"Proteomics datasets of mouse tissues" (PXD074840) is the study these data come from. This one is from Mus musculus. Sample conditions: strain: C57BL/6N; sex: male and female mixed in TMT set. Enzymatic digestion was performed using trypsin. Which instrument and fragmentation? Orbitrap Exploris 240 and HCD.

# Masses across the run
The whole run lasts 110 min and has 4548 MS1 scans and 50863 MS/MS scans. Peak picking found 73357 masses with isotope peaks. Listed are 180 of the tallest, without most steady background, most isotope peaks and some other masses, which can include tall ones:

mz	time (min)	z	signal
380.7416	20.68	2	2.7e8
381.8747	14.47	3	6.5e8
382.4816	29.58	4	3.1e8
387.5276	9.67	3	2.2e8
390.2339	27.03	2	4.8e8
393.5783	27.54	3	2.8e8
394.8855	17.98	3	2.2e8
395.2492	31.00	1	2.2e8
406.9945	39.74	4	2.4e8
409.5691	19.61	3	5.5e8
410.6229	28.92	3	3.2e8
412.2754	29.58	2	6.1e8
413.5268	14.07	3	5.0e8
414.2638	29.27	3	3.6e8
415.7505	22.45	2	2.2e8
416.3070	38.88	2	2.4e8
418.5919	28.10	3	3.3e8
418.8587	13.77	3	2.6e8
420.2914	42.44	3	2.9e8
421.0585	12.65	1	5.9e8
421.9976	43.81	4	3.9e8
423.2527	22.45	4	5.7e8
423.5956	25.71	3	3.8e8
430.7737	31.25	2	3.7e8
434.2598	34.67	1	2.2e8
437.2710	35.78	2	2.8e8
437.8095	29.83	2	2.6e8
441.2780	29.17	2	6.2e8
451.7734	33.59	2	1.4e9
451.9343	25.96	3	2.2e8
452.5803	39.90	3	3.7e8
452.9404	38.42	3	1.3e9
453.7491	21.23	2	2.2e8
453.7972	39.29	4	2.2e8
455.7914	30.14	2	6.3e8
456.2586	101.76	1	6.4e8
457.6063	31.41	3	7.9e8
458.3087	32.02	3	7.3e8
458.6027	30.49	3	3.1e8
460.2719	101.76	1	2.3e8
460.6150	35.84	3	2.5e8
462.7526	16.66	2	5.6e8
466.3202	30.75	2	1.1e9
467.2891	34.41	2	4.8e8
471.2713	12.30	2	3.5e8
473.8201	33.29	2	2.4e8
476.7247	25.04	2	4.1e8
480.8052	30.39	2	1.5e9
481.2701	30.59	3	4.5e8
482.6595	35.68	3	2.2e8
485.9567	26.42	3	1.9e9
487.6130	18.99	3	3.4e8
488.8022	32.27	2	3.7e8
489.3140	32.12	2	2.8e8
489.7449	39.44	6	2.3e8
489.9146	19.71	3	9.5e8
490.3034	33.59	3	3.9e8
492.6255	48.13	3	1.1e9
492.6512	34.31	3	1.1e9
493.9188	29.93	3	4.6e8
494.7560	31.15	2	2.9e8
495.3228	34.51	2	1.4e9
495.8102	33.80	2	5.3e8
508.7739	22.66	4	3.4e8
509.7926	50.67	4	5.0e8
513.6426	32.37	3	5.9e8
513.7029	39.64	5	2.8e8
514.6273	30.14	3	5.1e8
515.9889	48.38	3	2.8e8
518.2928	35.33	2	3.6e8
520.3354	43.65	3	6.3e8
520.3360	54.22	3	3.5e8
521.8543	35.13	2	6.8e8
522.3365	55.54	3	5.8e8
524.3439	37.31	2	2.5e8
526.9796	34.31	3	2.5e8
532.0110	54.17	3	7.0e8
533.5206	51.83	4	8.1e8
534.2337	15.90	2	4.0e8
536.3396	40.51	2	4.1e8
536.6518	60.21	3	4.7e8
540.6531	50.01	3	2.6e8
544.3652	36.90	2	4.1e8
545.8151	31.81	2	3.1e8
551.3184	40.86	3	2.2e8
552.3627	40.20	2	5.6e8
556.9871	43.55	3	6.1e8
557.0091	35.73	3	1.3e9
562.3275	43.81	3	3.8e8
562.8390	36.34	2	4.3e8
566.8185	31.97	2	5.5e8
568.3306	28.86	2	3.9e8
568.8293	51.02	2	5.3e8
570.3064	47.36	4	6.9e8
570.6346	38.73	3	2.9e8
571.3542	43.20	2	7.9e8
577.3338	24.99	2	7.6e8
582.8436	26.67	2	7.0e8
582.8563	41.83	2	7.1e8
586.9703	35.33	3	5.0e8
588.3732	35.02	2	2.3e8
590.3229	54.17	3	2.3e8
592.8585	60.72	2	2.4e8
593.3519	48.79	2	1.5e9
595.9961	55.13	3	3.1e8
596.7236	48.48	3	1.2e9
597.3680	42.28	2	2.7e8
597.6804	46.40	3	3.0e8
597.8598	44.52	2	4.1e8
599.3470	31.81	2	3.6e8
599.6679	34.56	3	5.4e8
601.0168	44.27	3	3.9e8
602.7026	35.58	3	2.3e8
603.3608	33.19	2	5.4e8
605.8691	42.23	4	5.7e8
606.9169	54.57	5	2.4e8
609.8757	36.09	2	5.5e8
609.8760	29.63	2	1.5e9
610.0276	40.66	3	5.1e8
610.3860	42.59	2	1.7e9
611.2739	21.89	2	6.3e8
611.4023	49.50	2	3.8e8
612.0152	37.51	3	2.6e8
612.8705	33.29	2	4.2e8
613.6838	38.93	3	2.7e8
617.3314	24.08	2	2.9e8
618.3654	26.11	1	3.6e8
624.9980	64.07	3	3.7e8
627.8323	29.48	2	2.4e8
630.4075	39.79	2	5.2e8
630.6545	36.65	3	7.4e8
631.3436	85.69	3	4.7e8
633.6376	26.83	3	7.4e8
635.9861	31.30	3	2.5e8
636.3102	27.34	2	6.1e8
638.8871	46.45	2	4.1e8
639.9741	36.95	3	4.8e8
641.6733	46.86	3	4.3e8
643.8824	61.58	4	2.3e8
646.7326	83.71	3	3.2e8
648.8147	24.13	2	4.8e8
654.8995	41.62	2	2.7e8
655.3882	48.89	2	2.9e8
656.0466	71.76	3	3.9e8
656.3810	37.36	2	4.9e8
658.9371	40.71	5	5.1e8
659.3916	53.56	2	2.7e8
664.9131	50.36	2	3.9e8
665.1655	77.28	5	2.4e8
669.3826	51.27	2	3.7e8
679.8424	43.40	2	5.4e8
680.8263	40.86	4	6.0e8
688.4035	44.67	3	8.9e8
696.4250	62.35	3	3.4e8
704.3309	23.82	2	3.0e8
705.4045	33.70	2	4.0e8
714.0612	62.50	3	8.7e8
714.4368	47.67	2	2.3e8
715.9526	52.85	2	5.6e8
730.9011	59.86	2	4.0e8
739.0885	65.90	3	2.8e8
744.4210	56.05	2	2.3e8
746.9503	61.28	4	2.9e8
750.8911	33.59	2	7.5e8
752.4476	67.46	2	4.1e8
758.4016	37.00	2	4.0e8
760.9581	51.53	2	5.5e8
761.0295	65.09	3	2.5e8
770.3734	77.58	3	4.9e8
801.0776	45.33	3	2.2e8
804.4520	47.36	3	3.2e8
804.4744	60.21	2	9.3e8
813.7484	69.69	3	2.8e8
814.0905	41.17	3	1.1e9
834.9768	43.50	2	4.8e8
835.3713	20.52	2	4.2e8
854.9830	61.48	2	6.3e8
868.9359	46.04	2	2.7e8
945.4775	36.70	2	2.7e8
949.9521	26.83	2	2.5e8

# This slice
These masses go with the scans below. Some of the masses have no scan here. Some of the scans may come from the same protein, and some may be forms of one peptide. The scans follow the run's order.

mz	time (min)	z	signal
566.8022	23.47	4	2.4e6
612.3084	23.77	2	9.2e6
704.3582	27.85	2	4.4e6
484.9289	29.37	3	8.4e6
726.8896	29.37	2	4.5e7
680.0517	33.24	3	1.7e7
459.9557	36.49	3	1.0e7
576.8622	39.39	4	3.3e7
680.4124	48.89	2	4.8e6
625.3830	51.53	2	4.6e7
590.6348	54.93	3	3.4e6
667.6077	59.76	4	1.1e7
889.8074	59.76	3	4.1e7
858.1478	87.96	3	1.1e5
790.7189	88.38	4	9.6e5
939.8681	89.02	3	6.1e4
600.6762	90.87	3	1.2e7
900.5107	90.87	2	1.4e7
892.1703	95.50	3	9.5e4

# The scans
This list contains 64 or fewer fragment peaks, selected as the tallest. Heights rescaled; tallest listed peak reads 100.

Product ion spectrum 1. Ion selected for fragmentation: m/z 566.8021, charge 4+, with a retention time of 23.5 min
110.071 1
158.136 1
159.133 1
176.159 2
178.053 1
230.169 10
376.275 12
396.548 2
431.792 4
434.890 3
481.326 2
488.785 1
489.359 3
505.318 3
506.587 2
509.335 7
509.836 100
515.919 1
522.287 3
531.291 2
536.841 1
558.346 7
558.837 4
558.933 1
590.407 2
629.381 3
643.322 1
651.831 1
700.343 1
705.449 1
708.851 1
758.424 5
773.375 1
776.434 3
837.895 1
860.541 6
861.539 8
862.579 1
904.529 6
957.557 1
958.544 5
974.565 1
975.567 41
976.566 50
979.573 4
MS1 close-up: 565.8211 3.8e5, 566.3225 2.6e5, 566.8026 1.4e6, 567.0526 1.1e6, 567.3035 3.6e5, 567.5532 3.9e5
Fragment matches:
y1 +K(+229.16): 376.275
y2 +I: 489.359
y3 +T: 590.407
b9³⁺: 396.548
b10²⁺ +D: 651.831
b10³⁺: 434.890
b11²⁺ +N: 708.851
b12²⁺ +E: 773.375
b12³⁺: 515.919
b13²⁺ +E: 837.895
b13³⁺: 558.933
b10-NH3²⁺: 643.322
b11-NH3²⁺: 700.343
tag ion: 230.169
Matches: {"(+229.16)-RGETSGRVDDNEETIK(+229.16)": 0.90}
Source protein: Adenylate kinase isoenzyme 1 (Ak1, Q9R0Y5)

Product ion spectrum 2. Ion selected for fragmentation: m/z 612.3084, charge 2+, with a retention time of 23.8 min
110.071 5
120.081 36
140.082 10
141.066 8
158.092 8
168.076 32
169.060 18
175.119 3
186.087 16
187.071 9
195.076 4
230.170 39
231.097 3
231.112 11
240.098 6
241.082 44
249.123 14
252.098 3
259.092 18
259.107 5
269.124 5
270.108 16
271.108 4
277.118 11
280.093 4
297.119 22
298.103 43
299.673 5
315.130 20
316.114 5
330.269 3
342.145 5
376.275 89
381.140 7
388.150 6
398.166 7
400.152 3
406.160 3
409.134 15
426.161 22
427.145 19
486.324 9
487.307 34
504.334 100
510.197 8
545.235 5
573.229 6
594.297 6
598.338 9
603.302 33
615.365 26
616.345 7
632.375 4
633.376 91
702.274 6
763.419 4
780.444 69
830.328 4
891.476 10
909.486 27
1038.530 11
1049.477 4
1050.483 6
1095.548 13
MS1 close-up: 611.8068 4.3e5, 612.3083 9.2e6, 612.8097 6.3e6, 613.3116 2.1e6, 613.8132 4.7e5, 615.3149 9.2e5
Fragment matches:
y1 +K(+229.16): 376.275
y2 +Q: 504.334
y3 +E: 633.376
y4 +F: 780.444
y5 +E: 909.486
y6 +E: 1038.530
y7 +G: 1095.548
b2 +QG: 186.087
b3 +E: 315.130
y2-H2O: 486.324
y2-NH3: 487.307
y3-H2O: 615.365
y3-NH3: 616.345
y4-NH3: 763.419
y5-H2O: 891.476
b2-H2O: 168.076
b2-NH3: 169.060
b3-H2O: 297.119
b3-NH3: 298.103
b4-H2O: 426.161
b4-NH3: 427.145
b5-H2O: 573.229
b6-H2O: 702.274
b7-H2O: 830.328
a2: 158.092
precursor-H2O²⁺: 603.302
internal GE: 187.071
internal EE-CO: 231.097
internal EE-H2O: 241.082
internal EF-CO: 249.123
internal EE: 259.092
internal EF-H2O: 259.107
internal EF: 277.118
internal GEE: 316.114
internal EEF-H2O: 388.150
internal EEF: 406.160
imm F: 120.081
tag ion: 230.170
Matches: {"QGEEFEQK(+229.16)": 0.99}
Source protein: Adenylate kinase isoenzyme 1 (Ak1, Q9R0Y5)

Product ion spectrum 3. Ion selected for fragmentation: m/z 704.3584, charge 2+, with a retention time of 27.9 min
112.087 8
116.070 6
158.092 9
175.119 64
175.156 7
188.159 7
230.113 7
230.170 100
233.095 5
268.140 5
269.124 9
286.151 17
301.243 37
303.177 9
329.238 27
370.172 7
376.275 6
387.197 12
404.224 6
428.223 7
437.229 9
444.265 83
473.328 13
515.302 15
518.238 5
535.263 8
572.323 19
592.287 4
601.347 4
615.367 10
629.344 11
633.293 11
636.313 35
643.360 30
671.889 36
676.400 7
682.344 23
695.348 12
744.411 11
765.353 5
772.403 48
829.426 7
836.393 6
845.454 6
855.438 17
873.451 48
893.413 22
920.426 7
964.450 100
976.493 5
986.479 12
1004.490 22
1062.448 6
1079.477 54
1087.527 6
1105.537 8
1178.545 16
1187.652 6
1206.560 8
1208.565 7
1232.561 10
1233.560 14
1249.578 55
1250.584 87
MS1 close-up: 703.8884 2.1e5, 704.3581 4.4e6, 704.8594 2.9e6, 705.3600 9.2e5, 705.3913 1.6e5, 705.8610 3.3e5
Fragment matches:
y1 +R: 175.119
y2 +Q: 303.177
y3 +T: 404.224
y4 +M: 535.263
y5 +T: 636.313
y6 +E: 765.353
y7 +A: 836.393
y8 +G: 893.413
y9 +A: 964.450
y10 +D: 1079.477
b1 +(+229.16)-V: 329.238
b2 +D: 444.265
b3 +A: 515.302
b4 +G: 572.323
b5 +A: 643.360
b6 +E: 772.403
b7 +T: 873.451
b8 +M: 1004.490
b9 +T: 1105.537
y1-NH3: 158.092
y2-NH3: 286.151
y3-NH3: 387.197
y4-NH3: 518.238
y10-NH3: 1062.448
b7-H2O: 855.438
b8-H2O: 986.479
b9-H2O: 1087.527
a1: 301.243
a5: 615.367
a6: 744.411
a7: 845.454
a8: 976.493
precursor-H2O²⁺: 695.348
internal TQ: 230.113
internal TM: 233.095
imm R-NH3: 112.087
tag ion: 230.170
Matches: {"(+229.16)-VDAGAETMTQR": 0.99}
Source protein: Adenylate kinase isoenzyme 1 (Ak1, Q9R0Y5)

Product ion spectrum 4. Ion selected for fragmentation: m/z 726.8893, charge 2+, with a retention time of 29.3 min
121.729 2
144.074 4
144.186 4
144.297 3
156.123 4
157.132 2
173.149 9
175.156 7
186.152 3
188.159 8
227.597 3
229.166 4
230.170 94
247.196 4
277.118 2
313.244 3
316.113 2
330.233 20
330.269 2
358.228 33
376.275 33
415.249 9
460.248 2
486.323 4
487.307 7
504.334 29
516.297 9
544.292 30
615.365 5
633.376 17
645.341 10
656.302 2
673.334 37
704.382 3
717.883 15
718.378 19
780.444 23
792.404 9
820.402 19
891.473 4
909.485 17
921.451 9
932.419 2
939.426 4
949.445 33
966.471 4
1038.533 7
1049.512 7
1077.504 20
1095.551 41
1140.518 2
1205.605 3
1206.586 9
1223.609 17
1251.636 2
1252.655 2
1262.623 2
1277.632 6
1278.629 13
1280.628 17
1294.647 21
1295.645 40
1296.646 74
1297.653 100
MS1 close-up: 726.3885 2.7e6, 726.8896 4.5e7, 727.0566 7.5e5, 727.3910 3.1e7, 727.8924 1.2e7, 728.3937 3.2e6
Against scan 2, the neutral mass is about 229.16 Da heavier. Shared peaks include scan 2's y1, y2, y3, y4, y5, y6 and y7. Shifted by that mass: that scan's b2 to 415.249, b3 to 544.292.
Fragment matches:
y1 +K(+229.16): 376.275
y2 +Q: 504.334
y3 +E: 633.376
y4 +F: 780.444
y5 +E: 909.485
y6 +E: 1038.533
y7 +G: 1095.551
b1 +(+229.16)-Q: 358.228
b2 +G: 415.249
b3 +E: 544.292
b4 +E: 673.334
b5 +F: 820.402
b6 +E: 949.445
b7 +Q: 1077.504
y2-H2O: 486.323
y2-NH3: 487.307
y3-H2O: 615.365
y5-H2O: 891.473
b4-NH3: 656.302
b6-NH3: 932.419
a1: 330.233
a3: 516.297
a4: 645.341
a5: 792.404
a6: 921.451
a7: 1049.512
precursor-H2O²⁺: 717.883
precursor-NH3²⁺: 718.378
internal EF: 277.118
internal GEE: 316.113
tag ion: 230.170
Matches: {"(+229.16)-QGEEFEQK(+229.16)": 0.99}
Source protein: Adenylate kinase isoenzyme 1 (Ak1, Q9R0Y5)

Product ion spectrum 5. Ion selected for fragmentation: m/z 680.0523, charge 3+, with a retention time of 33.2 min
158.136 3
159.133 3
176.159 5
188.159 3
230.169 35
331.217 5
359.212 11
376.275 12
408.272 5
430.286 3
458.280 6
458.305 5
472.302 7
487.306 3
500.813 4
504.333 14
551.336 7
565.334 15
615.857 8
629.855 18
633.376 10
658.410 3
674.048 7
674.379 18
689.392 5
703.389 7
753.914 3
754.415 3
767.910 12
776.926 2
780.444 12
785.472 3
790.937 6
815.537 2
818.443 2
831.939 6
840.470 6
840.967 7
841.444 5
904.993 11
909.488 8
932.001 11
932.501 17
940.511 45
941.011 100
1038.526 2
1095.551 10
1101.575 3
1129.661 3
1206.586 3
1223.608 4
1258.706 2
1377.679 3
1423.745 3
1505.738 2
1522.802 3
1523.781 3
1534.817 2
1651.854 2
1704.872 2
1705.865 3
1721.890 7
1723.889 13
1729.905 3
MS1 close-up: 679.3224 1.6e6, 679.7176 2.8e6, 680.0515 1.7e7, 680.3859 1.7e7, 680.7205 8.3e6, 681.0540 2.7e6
Relative to scan 4, this peptide measures about 585.37 Da heavier. The peaks in common include that scan's y1, y2, y3, y4, y5, y6 and y7. Moved by the same mass: scan 4's b3 to 1129.661 (b6 here), b4 to 1258.706 (b7 here), b6 to 1534.817 (b9 here).
Fragment matches:
y1 +K(+229.16): 376.275
y2 +Q: 504.333
y3 +E: 633.376
y4 +F: 780.444
y5 +E: 909.488
y6 +E: 1038.526
y7 +G: 1095.551
y8 +Q: 1223.608
y9²⁺ +K(+229.16): 790.937
y10²⁺ +V: 840.470
b1 +(+229.16)-E: 359.212
b2 +V: 458.280
b3 +K(+229.16): 815.537
b3²⁺: 408.272
b4²⁺ +Q: 472.302
b5²⁺ +G: 500.813
b6 +E: 1129.661
b6²⁺: 565.334
b7 +E: 1258.706
b7²⁺: 629.855
b8²⁺ +F: 703.389
b9 +E: 1534.817
b9²⁺: 767.910
b10²⁺ +Q: 831.939
y2-NH3: 487.306
y8-NH3: 1206.586
a1: 331.217
a2: 430.286
precursor-H2O³⁺: 674.048
precursor-NH3³⁺: 674.379
tag ion: 230.169
y10²⁺ iso1: 840.967
Matches: {"(+229.16)-EVK(+229.16)QGEEFEQK(+229.16)": 0.99}
Source protein: Adenylate kinase isoenzyme 1 (Ak1, Q9R0Y5)

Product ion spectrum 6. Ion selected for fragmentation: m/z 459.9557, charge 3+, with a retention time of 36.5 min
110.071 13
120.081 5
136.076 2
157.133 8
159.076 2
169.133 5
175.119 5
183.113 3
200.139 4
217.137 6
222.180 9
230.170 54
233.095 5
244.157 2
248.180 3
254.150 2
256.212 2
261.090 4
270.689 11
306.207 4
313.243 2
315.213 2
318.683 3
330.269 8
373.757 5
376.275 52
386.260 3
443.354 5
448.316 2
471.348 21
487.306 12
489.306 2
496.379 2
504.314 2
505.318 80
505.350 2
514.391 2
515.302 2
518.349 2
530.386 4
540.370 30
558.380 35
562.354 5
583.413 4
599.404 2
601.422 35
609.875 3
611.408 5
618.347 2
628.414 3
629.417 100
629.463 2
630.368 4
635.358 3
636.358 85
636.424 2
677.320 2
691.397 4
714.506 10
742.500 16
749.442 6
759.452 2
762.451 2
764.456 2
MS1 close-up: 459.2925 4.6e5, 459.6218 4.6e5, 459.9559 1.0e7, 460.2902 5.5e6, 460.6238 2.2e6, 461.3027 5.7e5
Fragment matches:
y1 +K(+229.16): 376.275
y2 +E: 505.318
y3 +M: 636.358
y3²⁺: 318.683
y4 +I: 749.442
b2 +K(+229.16)L: 471.348
b3 +S: 558.380
b4 +A: 629.417
b4²⁺: 315.213
b5 +I: 742.500
y2-H2O: 487.306
y2-H2O²⁺: 244.157
y3-H2O: 618.347
b3-H2O: 540.370
b3-H2O²⁺: 270.689
b4-H2O: 611.408
b4-H2O²⁺: 306.207
a1: 330.269
a2: 443.354
a3: 530.386
a4: 601.422
a5: 714.506
internal SA: 159.076
internal ME-CO: 233.095
internal ME: 261.090
tag ion: 230.170
Matches: {"K(+229.16)LSAIMEK(+229.16)": 0.90}
Source protein: Adenylate kinase isoenzyme 1 (Ak1, Q9R0Y5)

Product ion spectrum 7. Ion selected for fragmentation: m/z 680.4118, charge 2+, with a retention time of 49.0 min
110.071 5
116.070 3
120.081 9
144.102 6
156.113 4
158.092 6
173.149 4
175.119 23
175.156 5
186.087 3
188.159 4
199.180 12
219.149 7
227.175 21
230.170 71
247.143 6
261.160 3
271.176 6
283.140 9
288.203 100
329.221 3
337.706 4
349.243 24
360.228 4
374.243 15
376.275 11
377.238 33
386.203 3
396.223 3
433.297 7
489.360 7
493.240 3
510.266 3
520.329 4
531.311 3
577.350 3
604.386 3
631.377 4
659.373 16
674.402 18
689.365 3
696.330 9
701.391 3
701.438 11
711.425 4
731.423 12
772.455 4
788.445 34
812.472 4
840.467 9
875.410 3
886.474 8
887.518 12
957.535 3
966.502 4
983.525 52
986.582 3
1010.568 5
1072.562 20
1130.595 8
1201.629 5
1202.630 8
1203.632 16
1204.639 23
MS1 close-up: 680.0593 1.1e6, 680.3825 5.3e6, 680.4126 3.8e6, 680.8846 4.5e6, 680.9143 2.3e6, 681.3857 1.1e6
Fragment matches:
y1 +K(+229.16): 376.275
y2 +G: 433.297
y3 +S: 520.329
y4 +G: 577.350
y5 +P: 674.402
y6 +G: 731.423
y7 +G: 788.445
y8 +V: 887.518
y9 +V: 986.582
b2 +II: 227.175
b3 +F: 374.243
a2: 199.180
internal IFV: 360.228
imm F: 120.081
tag ion: 230.170
Matches: {"IIFVVGGPGSGK(+229.16)": 0.99}
Source protein: Adenylate kinase isoenzyme 1 (Ak1, Q9R0Y5)

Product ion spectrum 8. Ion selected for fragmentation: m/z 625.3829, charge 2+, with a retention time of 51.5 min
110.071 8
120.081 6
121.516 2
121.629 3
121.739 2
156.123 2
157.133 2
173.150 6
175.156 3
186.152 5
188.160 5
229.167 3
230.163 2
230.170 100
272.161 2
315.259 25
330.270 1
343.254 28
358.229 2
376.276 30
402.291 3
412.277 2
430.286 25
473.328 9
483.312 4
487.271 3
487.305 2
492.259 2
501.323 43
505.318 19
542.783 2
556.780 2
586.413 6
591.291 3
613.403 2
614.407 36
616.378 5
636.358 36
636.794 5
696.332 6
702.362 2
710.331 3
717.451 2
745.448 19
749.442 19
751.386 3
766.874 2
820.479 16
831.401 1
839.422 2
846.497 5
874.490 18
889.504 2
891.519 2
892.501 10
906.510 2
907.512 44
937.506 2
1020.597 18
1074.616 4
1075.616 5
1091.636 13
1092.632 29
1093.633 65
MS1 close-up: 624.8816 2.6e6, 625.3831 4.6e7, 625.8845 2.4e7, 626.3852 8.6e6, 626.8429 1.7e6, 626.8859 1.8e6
Compared with scan 6, the neutral mass is about 128.09 Da lighter. The peaks in common include that scan's y1, y2, y3 and y4. Moved by the same mass: that scan's b2 to 343.254 (b1 here), b3 to 430.286 (b2 here), b4 to 501.323 (b3 here), b5 to 614.407 (b4 here).
Fragment matches:
y1 +K(+229.16): 376.276
y2 +E: 505.318
y3 +M: 636.358
y4 +I: 749.442
y5 +A: 820.479
y6 +S: 907.512
b1 +(+229.16)-L: 343.254
b2 +S: 430.286
b3 +A: 501.323
b4 +I: 614.407
b5 +M: 745.448
b6 +E: 874.490
y2-H2O: 487.305
y6-H2O: 889.504
b2-H2O: 412.277
b3-H2O: 483.312
a1: 315.259
a2: 402.291
a3: 473.328
a4: 586.413
a5: 717.451
a6: 846.497
precursor-H2O²⁺: 616.378
internal SAI: 272.161
tag ion: 230.170
Matches: {"(+229.16)-LSAIMEK(+229.16)": 0.99}
Source protein: Adenylate kinase isoenzyme 1 (Ak1, Q9R0Y5)

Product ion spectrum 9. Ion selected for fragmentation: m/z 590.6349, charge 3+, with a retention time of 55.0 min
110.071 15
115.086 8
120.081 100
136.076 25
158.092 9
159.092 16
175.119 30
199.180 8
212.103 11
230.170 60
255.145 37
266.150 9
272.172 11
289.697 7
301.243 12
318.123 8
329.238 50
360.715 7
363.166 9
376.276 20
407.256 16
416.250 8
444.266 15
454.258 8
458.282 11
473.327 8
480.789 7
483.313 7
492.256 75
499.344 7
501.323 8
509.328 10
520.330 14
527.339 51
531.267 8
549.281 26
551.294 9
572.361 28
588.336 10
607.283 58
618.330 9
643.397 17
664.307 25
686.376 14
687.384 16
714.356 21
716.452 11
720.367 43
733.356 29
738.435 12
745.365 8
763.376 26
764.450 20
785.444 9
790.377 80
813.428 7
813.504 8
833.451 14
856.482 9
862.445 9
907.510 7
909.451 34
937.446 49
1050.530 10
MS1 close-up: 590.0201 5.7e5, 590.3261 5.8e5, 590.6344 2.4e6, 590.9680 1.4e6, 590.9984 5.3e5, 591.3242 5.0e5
Fragment matches:
y1 +R: 175.119
y2 +P: 272.172
y4 +GY: 492.256
y5 +D: 607.283
y6 +I: 720.367
y7 +L: 833.451
b1 +(+229.16)-V: 329.238
b2 +D: 444.266
b4 +SS: 618.330
b5 +N(+0.98): 733.356
b6 +G: 790.377
b7 +F: 937.446
b8 +L: 1050.530
y1-NH3: 158.092
y2-NH3: 255.145
a1: 301.243
a7: 909.451
imm F: 120.081
imm Y: 136.076
tag ion: 230.170
Matches: {"(+229.16)-VDSSN(+0.98)GFLIDGYPR": 0.99}
Source protein: Adenylate kinase isoenzyme 1 (Ak1, Q9R0Y5)

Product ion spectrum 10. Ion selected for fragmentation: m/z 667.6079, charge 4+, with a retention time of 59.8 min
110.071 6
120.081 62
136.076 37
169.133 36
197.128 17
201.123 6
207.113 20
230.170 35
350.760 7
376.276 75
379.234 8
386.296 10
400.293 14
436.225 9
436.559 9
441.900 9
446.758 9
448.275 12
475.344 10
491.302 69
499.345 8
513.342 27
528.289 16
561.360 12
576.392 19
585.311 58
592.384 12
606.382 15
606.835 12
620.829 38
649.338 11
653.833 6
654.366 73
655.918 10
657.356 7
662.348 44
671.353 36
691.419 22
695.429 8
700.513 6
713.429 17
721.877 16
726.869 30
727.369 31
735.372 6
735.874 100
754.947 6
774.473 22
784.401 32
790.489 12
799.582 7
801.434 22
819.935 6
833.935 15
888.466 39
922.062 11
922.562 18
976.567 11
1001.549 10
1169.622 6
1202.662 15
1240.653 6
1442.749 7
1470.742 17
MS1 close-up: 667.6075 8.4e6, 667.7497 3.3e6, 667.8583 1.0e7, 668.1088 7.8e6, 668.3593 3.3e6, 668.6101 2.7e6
Fragment matches:
y1 +K(+229.16): 376.276
y2 +D: 491.302
y3 +Y: 654.366
y4 +F: 801.434
y5 +S: 888.466
y6 +I: 1001.549
b5²⁺: 446.758
b6²⁺ +Y: 528.289
b7 +N: 1169.622
b7²⁺: 585.311
b8 +A: 1240.653
b8²⁺: 620.829
b9²⁺ +T: 671.353
b10 +E: 1470.742
b10²⁺: 735.874
b11²⁺ +P: 784.401
b12²⁺ +V: 833.935
y5-NH3²⁺: 436.225
b9-H2O²⁺: 662.348
b10-H2O²⁺: 726.869
a10: 1442.749
internal PV-CO: 169.133
internal PV: 197.128
internal IS: 201.123
imm F: 120.081
imm Y: 136.076
tag ion: 230.170
b10-H2O²⁺ iso1: 727.369
Matches: {"(+229.16)-RLETYYNATEPVISFYDK(+229.16)": 0.99}
Source protein: Adenylate kinase isoenzyme 1 (Ak1, Q9R0Y5)
Probable second peptide in the scan: (+229.16)-LK(+229.16)VPEWVDTVK(+229.16)/3 at m/z 667.75, with y2 475.344, y3 576.392, y4 691.419, b2 700.513, y5 790.489, b3 799.582, y6 976.567, y8 1202.662

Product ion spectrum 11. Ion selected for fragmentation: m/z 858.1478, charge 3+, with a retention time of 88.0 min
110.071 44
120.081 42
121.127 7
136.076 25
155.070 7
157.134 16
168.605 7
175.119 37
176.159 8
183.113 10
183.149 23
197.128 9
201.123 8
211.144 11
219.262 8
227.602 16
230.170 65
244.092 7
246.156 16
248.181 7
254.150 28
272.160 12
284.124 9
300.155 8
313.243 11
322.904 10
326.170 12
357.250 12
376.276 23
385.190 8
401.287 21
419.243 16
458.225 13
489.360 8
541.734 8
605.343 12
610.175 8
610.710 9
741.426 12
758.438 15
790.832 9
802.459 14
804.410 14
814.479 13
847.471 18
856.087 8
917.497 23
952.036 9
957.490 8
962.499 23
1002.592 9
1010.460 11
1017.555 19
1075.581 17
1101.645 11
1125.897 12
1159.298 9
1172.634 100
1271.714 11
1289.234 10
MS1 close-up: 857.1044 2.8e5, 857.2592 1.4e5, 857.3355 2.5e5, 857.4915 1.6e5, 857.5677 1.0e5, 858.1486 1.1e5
Fragment matches:
y1 +R: 175.119
y3 +ML: 419.243
y7: 847.471
y8 +D: 962.499
y9 +L: 1075.581
y10 +P: 1172.634
y11 +V: 1271.714
b2 +LS: 201.123
b3 +A: 272.160
b7: 1002.592
b2-H2O: 183.113
b3-H2O: 254.150
internal GEL: 300.155
internal PLD: 326.170
tag ion: 230.170
Matches: {"LSAIMEK(+229.16)GELVPLDTVLDMLR": 0.99}
Source protein: Adenylate kinase isoenzyme 1 (Ak1, Q9R0Y5)

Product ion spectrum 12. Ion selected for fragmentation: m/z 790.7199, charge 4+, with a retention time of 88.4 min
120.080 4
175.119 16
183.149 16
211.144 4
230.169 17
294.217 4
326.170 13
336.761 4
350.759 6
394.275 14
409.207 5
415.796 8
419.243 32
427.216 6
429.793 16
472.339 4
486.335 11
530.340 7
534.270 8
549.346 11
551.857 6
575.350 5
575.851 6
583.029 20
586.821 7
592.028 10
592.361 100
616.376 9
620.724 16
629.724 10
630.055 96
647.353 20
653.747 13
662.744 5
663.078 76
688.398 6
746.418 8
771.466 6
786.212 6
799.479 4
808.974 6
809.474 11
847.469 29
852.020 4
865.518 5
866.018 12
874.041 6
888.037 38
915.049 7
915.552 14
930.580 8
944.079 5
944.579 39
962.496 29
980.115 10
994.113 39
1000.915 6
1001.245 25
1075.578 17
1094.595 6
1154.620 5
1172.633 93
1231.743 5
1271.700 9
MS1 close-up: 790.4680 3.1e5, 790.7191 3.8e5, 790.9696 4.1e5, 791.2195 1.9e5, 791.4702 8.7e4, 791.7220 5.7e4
Fragment matches:
y1 +R: 175.119
y3 +ML: 419.243
y4 +D: 534.270
y5 +L: 647.353
y6 +V: 746.418
y7 +T: 847.469
y8 +D: 962.496
y9 +L: 1075.578
y10 +P: 1172.633
y10²⁺: 586.821
y11 +V: 1271.700
y17²⁺: 1094.595
b1²⁺ +(+229.16)-K(+229.16): 294.217
b2²⁺ +L: 350.759
b3²⁺ +S: 394.275
b4²⁺ +A: 429.793
b5²⁺ +I: 486.335
b6²⁺ +M: 551.857
b7 +E: 1231.743
b7²⁺: 616.376
b8³⁺ +K(+229.16): 530.340
b9³⁺ +G: 549.346
b10²⁺ +E: 888.037
b10³⁺: 592.361
b11²⁺ +L: 944.579
b11³⁺: 630.055
b12²⁺ +V: 994.113
b12³⁺: 663.078
b15³⁺ +PLD: 771.466
y10-H2O: 1154.620
precursor-NH3⁴⁺: 786.212
internal PL-CO: 183.149
internal PL: 211.144
internal PLD: 326.170
internal PLDT: 427.216
tag ion: 230.169
Matches: {"(+229.16)-K(+229.16)LSAIMEK(+229.16)GELVPLDTVLDMLR as its M+1 isotope": 0.99}
Source protein: Adenylate kinase isoenzyme 1 (Ak1, Q9R0Y5)

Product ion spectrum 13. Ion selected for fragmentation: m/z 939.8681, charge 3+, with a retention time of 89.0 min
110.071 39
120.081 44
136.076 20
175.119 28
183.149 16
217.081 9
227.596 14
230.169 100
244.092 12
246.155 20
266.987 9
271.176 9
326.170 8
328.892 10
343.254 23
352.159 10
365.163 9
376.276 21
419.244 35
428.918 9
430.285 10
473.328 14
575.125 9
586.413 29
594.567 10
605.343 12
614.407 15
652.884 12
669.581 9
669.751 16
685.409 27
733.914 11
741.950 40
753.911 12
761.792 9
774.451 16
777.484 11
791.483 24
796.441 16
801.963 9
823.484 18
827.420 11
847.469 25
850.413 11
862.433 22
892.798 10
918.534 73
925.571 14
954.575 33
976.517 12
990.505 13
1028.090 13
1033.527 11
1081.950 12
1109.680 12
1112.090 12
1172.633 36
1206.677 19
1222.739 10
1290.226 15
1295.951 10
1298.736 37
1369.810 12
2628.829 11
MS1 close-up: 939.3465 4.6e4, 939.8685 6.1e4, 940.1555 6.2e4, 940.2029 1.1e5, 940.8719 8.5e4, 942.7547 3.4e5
Compared with scan 11, the neutral mass is about 245.16 Da heavier. The peaks in common include scan 11's y1, y3, y7 and y10.
Fragment matches:
y1 +R: 175.119
y3 +ML: 419.244
y7: 847.469
y10 +PLD: 1172.633
b1 +(+229.16)-L: 343.254
b2 +S: 430.285
b4 +AI: 614.407
b8²⁺: 652.884
b11²⁺ +ELV: 823.484
y2-NH3: 271.176
b9-CH4SO: 1369.810
a3: 473.328
a4: 586.413
precursor-CH4SO³⁺: 918.534
tag ion: 230.169
Matches: {"(+229.16)-LSAIM(+15.99)EK(+229.16)GELVPLDTVLDMLR": 0.90}
Source protein: Adenylate kinase isoenzyme 1 (Ak1, Q9R0Y5)

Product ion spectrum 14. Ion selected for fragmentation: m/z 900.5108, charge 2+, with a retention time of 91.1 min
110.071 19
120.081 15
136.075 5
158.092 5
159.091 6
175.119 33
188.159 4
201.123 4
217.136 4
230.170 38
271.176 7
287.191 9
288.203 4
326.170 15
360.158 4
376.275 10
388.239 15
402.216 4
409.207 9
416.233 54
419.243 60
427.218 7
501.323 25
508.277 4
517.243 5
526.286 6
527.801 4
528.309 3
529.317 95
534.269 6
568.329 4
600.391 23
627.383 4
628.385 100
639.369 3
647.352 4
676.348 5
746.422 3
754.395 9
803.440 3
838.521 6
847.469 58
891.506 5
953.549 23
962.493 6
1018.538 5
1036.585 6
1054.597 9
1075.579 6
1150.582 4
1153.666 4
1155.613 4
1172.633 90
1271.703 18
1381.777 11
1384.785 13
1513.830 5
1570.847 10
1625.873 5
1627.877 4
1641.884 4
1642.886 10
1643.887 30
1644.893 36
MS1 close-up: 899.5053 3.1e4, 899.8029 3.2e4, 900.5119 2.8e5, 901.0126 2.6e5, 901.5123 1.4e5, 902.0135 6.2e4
Against scan 11, this peptide measures about 772.41 Da lighter. Shared peaks include that scan's y1, y3, y7, y8, y9, y10 and y11.
Fragment matches:
y1 +R: 175.119
y2 +L: 288.203
y3 +M: 419.243
y4 +D: 534.269
y5 +L: 647.352
y6 +V: 746.422
y7 +T: 847.469
y8 +D: 962.493
y9 +L: 1075.579
y10 +P: 1172.633
y11 +V: 1271.703
y12 +L: 1384.785
y13 +E: 1513.830
b1 +(+229.16)-G: 287.191
b2 +E: 416.233
b3 +L: 529.317
b4 +V: 628.385
b6 +PL: 838.521
b7 +D: 953.549
b8 +T: 1054.597
b9 +V: 1153.666
b11 +LD: 1381.777
y1-NH3: 158.092
y2-NH3: 271.176
y3-NH3: 402.216
y4-NH3: 517.243
y10-NH3: 1155.613
b8-H2O: 1036.585
a2: 388.239
a3: 501.323
a4: 600.391
precursor-H2O²⁺: 891.506
internal TV: 201.123
internal PLD: 326.170
internal LDM: 360.158
internal PLDT: 427.218
internal PLDTV: 526.286
internal PLDTVL: 639.369
tag ion: 230.170
Matches: {"(+229.16)-GELVPLDTVLDMLR": 0.99}
Source protein: Adenylate kinase isoenzyme 1 (Ak1, Q9R0Y5)

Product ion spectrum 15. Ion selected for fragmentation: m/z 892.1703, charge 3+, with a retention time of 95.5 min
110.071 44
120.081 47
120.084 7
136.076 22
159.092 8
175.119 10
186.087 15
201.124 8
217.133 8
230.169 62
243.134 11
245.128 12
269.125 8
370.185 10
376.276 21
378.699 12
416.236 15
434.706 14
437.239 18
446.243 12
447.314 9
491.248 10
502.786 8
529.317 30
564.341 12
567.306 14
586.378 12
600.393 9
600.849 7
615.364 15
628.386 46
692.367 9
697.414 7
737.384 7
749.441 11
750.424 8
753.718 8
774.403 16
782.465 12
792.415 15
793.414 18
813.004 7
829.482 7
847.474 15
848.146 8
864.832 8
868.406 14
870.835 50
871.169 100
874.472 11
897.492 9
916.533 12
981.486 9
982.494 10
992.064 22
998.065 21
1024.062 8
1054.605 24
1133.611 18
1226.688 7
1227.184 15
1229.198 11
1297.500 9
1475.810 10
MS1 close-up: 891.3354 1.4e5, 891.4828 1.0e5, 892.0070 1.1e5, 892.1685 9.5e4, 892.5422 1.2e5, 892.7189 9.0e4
Relative to scan 14, the neutral mass is about 874.48 Da heavier. Recurring here: scan 14's b2, b3, b4 and b8.
Fragment matches:
y1 +K(+229.16): 376.276
y2 +A: 447.314
y16²⁺: 1024.062
b2 +(+229.16)-GE: 416.236
b3 +L: 529.317
b4 +V: 628.386
b8: 1054.605
y16-CH4SO²⁺: 992.064
a4: 600.393
precursor-CH4SO³⁺: 870.835
tag ion: 230.169
precursor-CH4SO³⁺ iso1: 871.169
Matches: {"(+229.16)-GELVPLDTVLDMLRDAM(+15.99)LAK(+229.16)": 0.50, "(+229.16)-GELVPLDTVLDM(+15.99)LRDAMLAK(+229.16)": 0.15}
Source protein: Adenylate kinase isoenzyme 1 (Ak1, Q9R0Y5), if the peptide is right

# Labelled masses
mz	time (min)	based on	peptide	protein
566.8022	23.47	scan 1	(+229.16)-RGETSGRVDDNEETIK(+229.16)	Ak1
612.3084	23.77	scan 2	QGEEFEQK(+229.16)	Ak1
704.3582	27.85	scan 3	(+229.16)-VDAGAETMTQR	Ak1
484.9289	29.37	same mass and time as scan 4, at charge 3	(+229.16)-QGEEFEQK(+229.16)	Ak1
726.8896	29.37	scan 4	(+229.16)-QGEEFEQK(+229.16)	Ak1
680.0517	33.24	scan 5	(+229.16)-EVK(+229.16)QGEEFEQK(+229.16)	Ak1
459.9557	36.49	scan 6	K(+229.16)LSAIMEK(+229.16)	Ak1
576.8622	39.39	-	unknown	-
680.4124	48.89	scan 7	IIFVVGGPGSGK(+229.16)	Ak1
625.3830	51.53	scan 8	(+229.16)-LSAIMEK(+229.16)	Ak1
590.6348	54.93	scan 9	(+229.16)-VDSSN(+0.98)GFLIDGYPR	Ak1
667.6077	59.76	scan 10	(+229.16)-RLETYYNATEPVISFYDK(+229.16)	Ak1
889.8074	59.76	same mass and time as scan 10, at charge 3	(+229.16)-RLETYYNATEPVISFYDK(+229.16)	Ak1
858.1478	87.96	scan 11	LSAIMEK(+229.16)GELVPLDTVLDMLR	Ak1
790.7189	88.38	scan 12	(+229.16)-K(+229.16)LSAIMEK(+229.16)GELVPLDTVLDMLR as its M+1 isotope	Ak1
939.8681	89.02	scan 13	(+229.16)-LSAIM(+15.99)EK(+229.16)GELVPLDTVLDMLR	Ak1
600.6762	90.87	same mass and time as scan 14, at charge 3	(+229.16)-GELVPLDTVLDMLR	Ak1
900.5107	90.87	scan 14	(+229.16)-GELVPLDTVLDMLR	Ak1
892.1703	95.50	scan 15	(+229.16)-GELVPLDTVLDMLRDAM(+15.99)LAK(+229.16) (uncertain)	Ak1, if the peptide is right

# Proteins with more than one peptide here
- Scans 1, 2, 3, 4, 5, 6, 7, 8, 9, 10, 11, 12, 13 and 14: 12 peptides of Adenylate kinase isoenzyme 1 (Ak1, Q9R0Y5). These scans cover residues 10-21, 56-77, 84-108, 118-128, 132-147 and 149-166 of its 194 residues. Scan 15 may belong here too.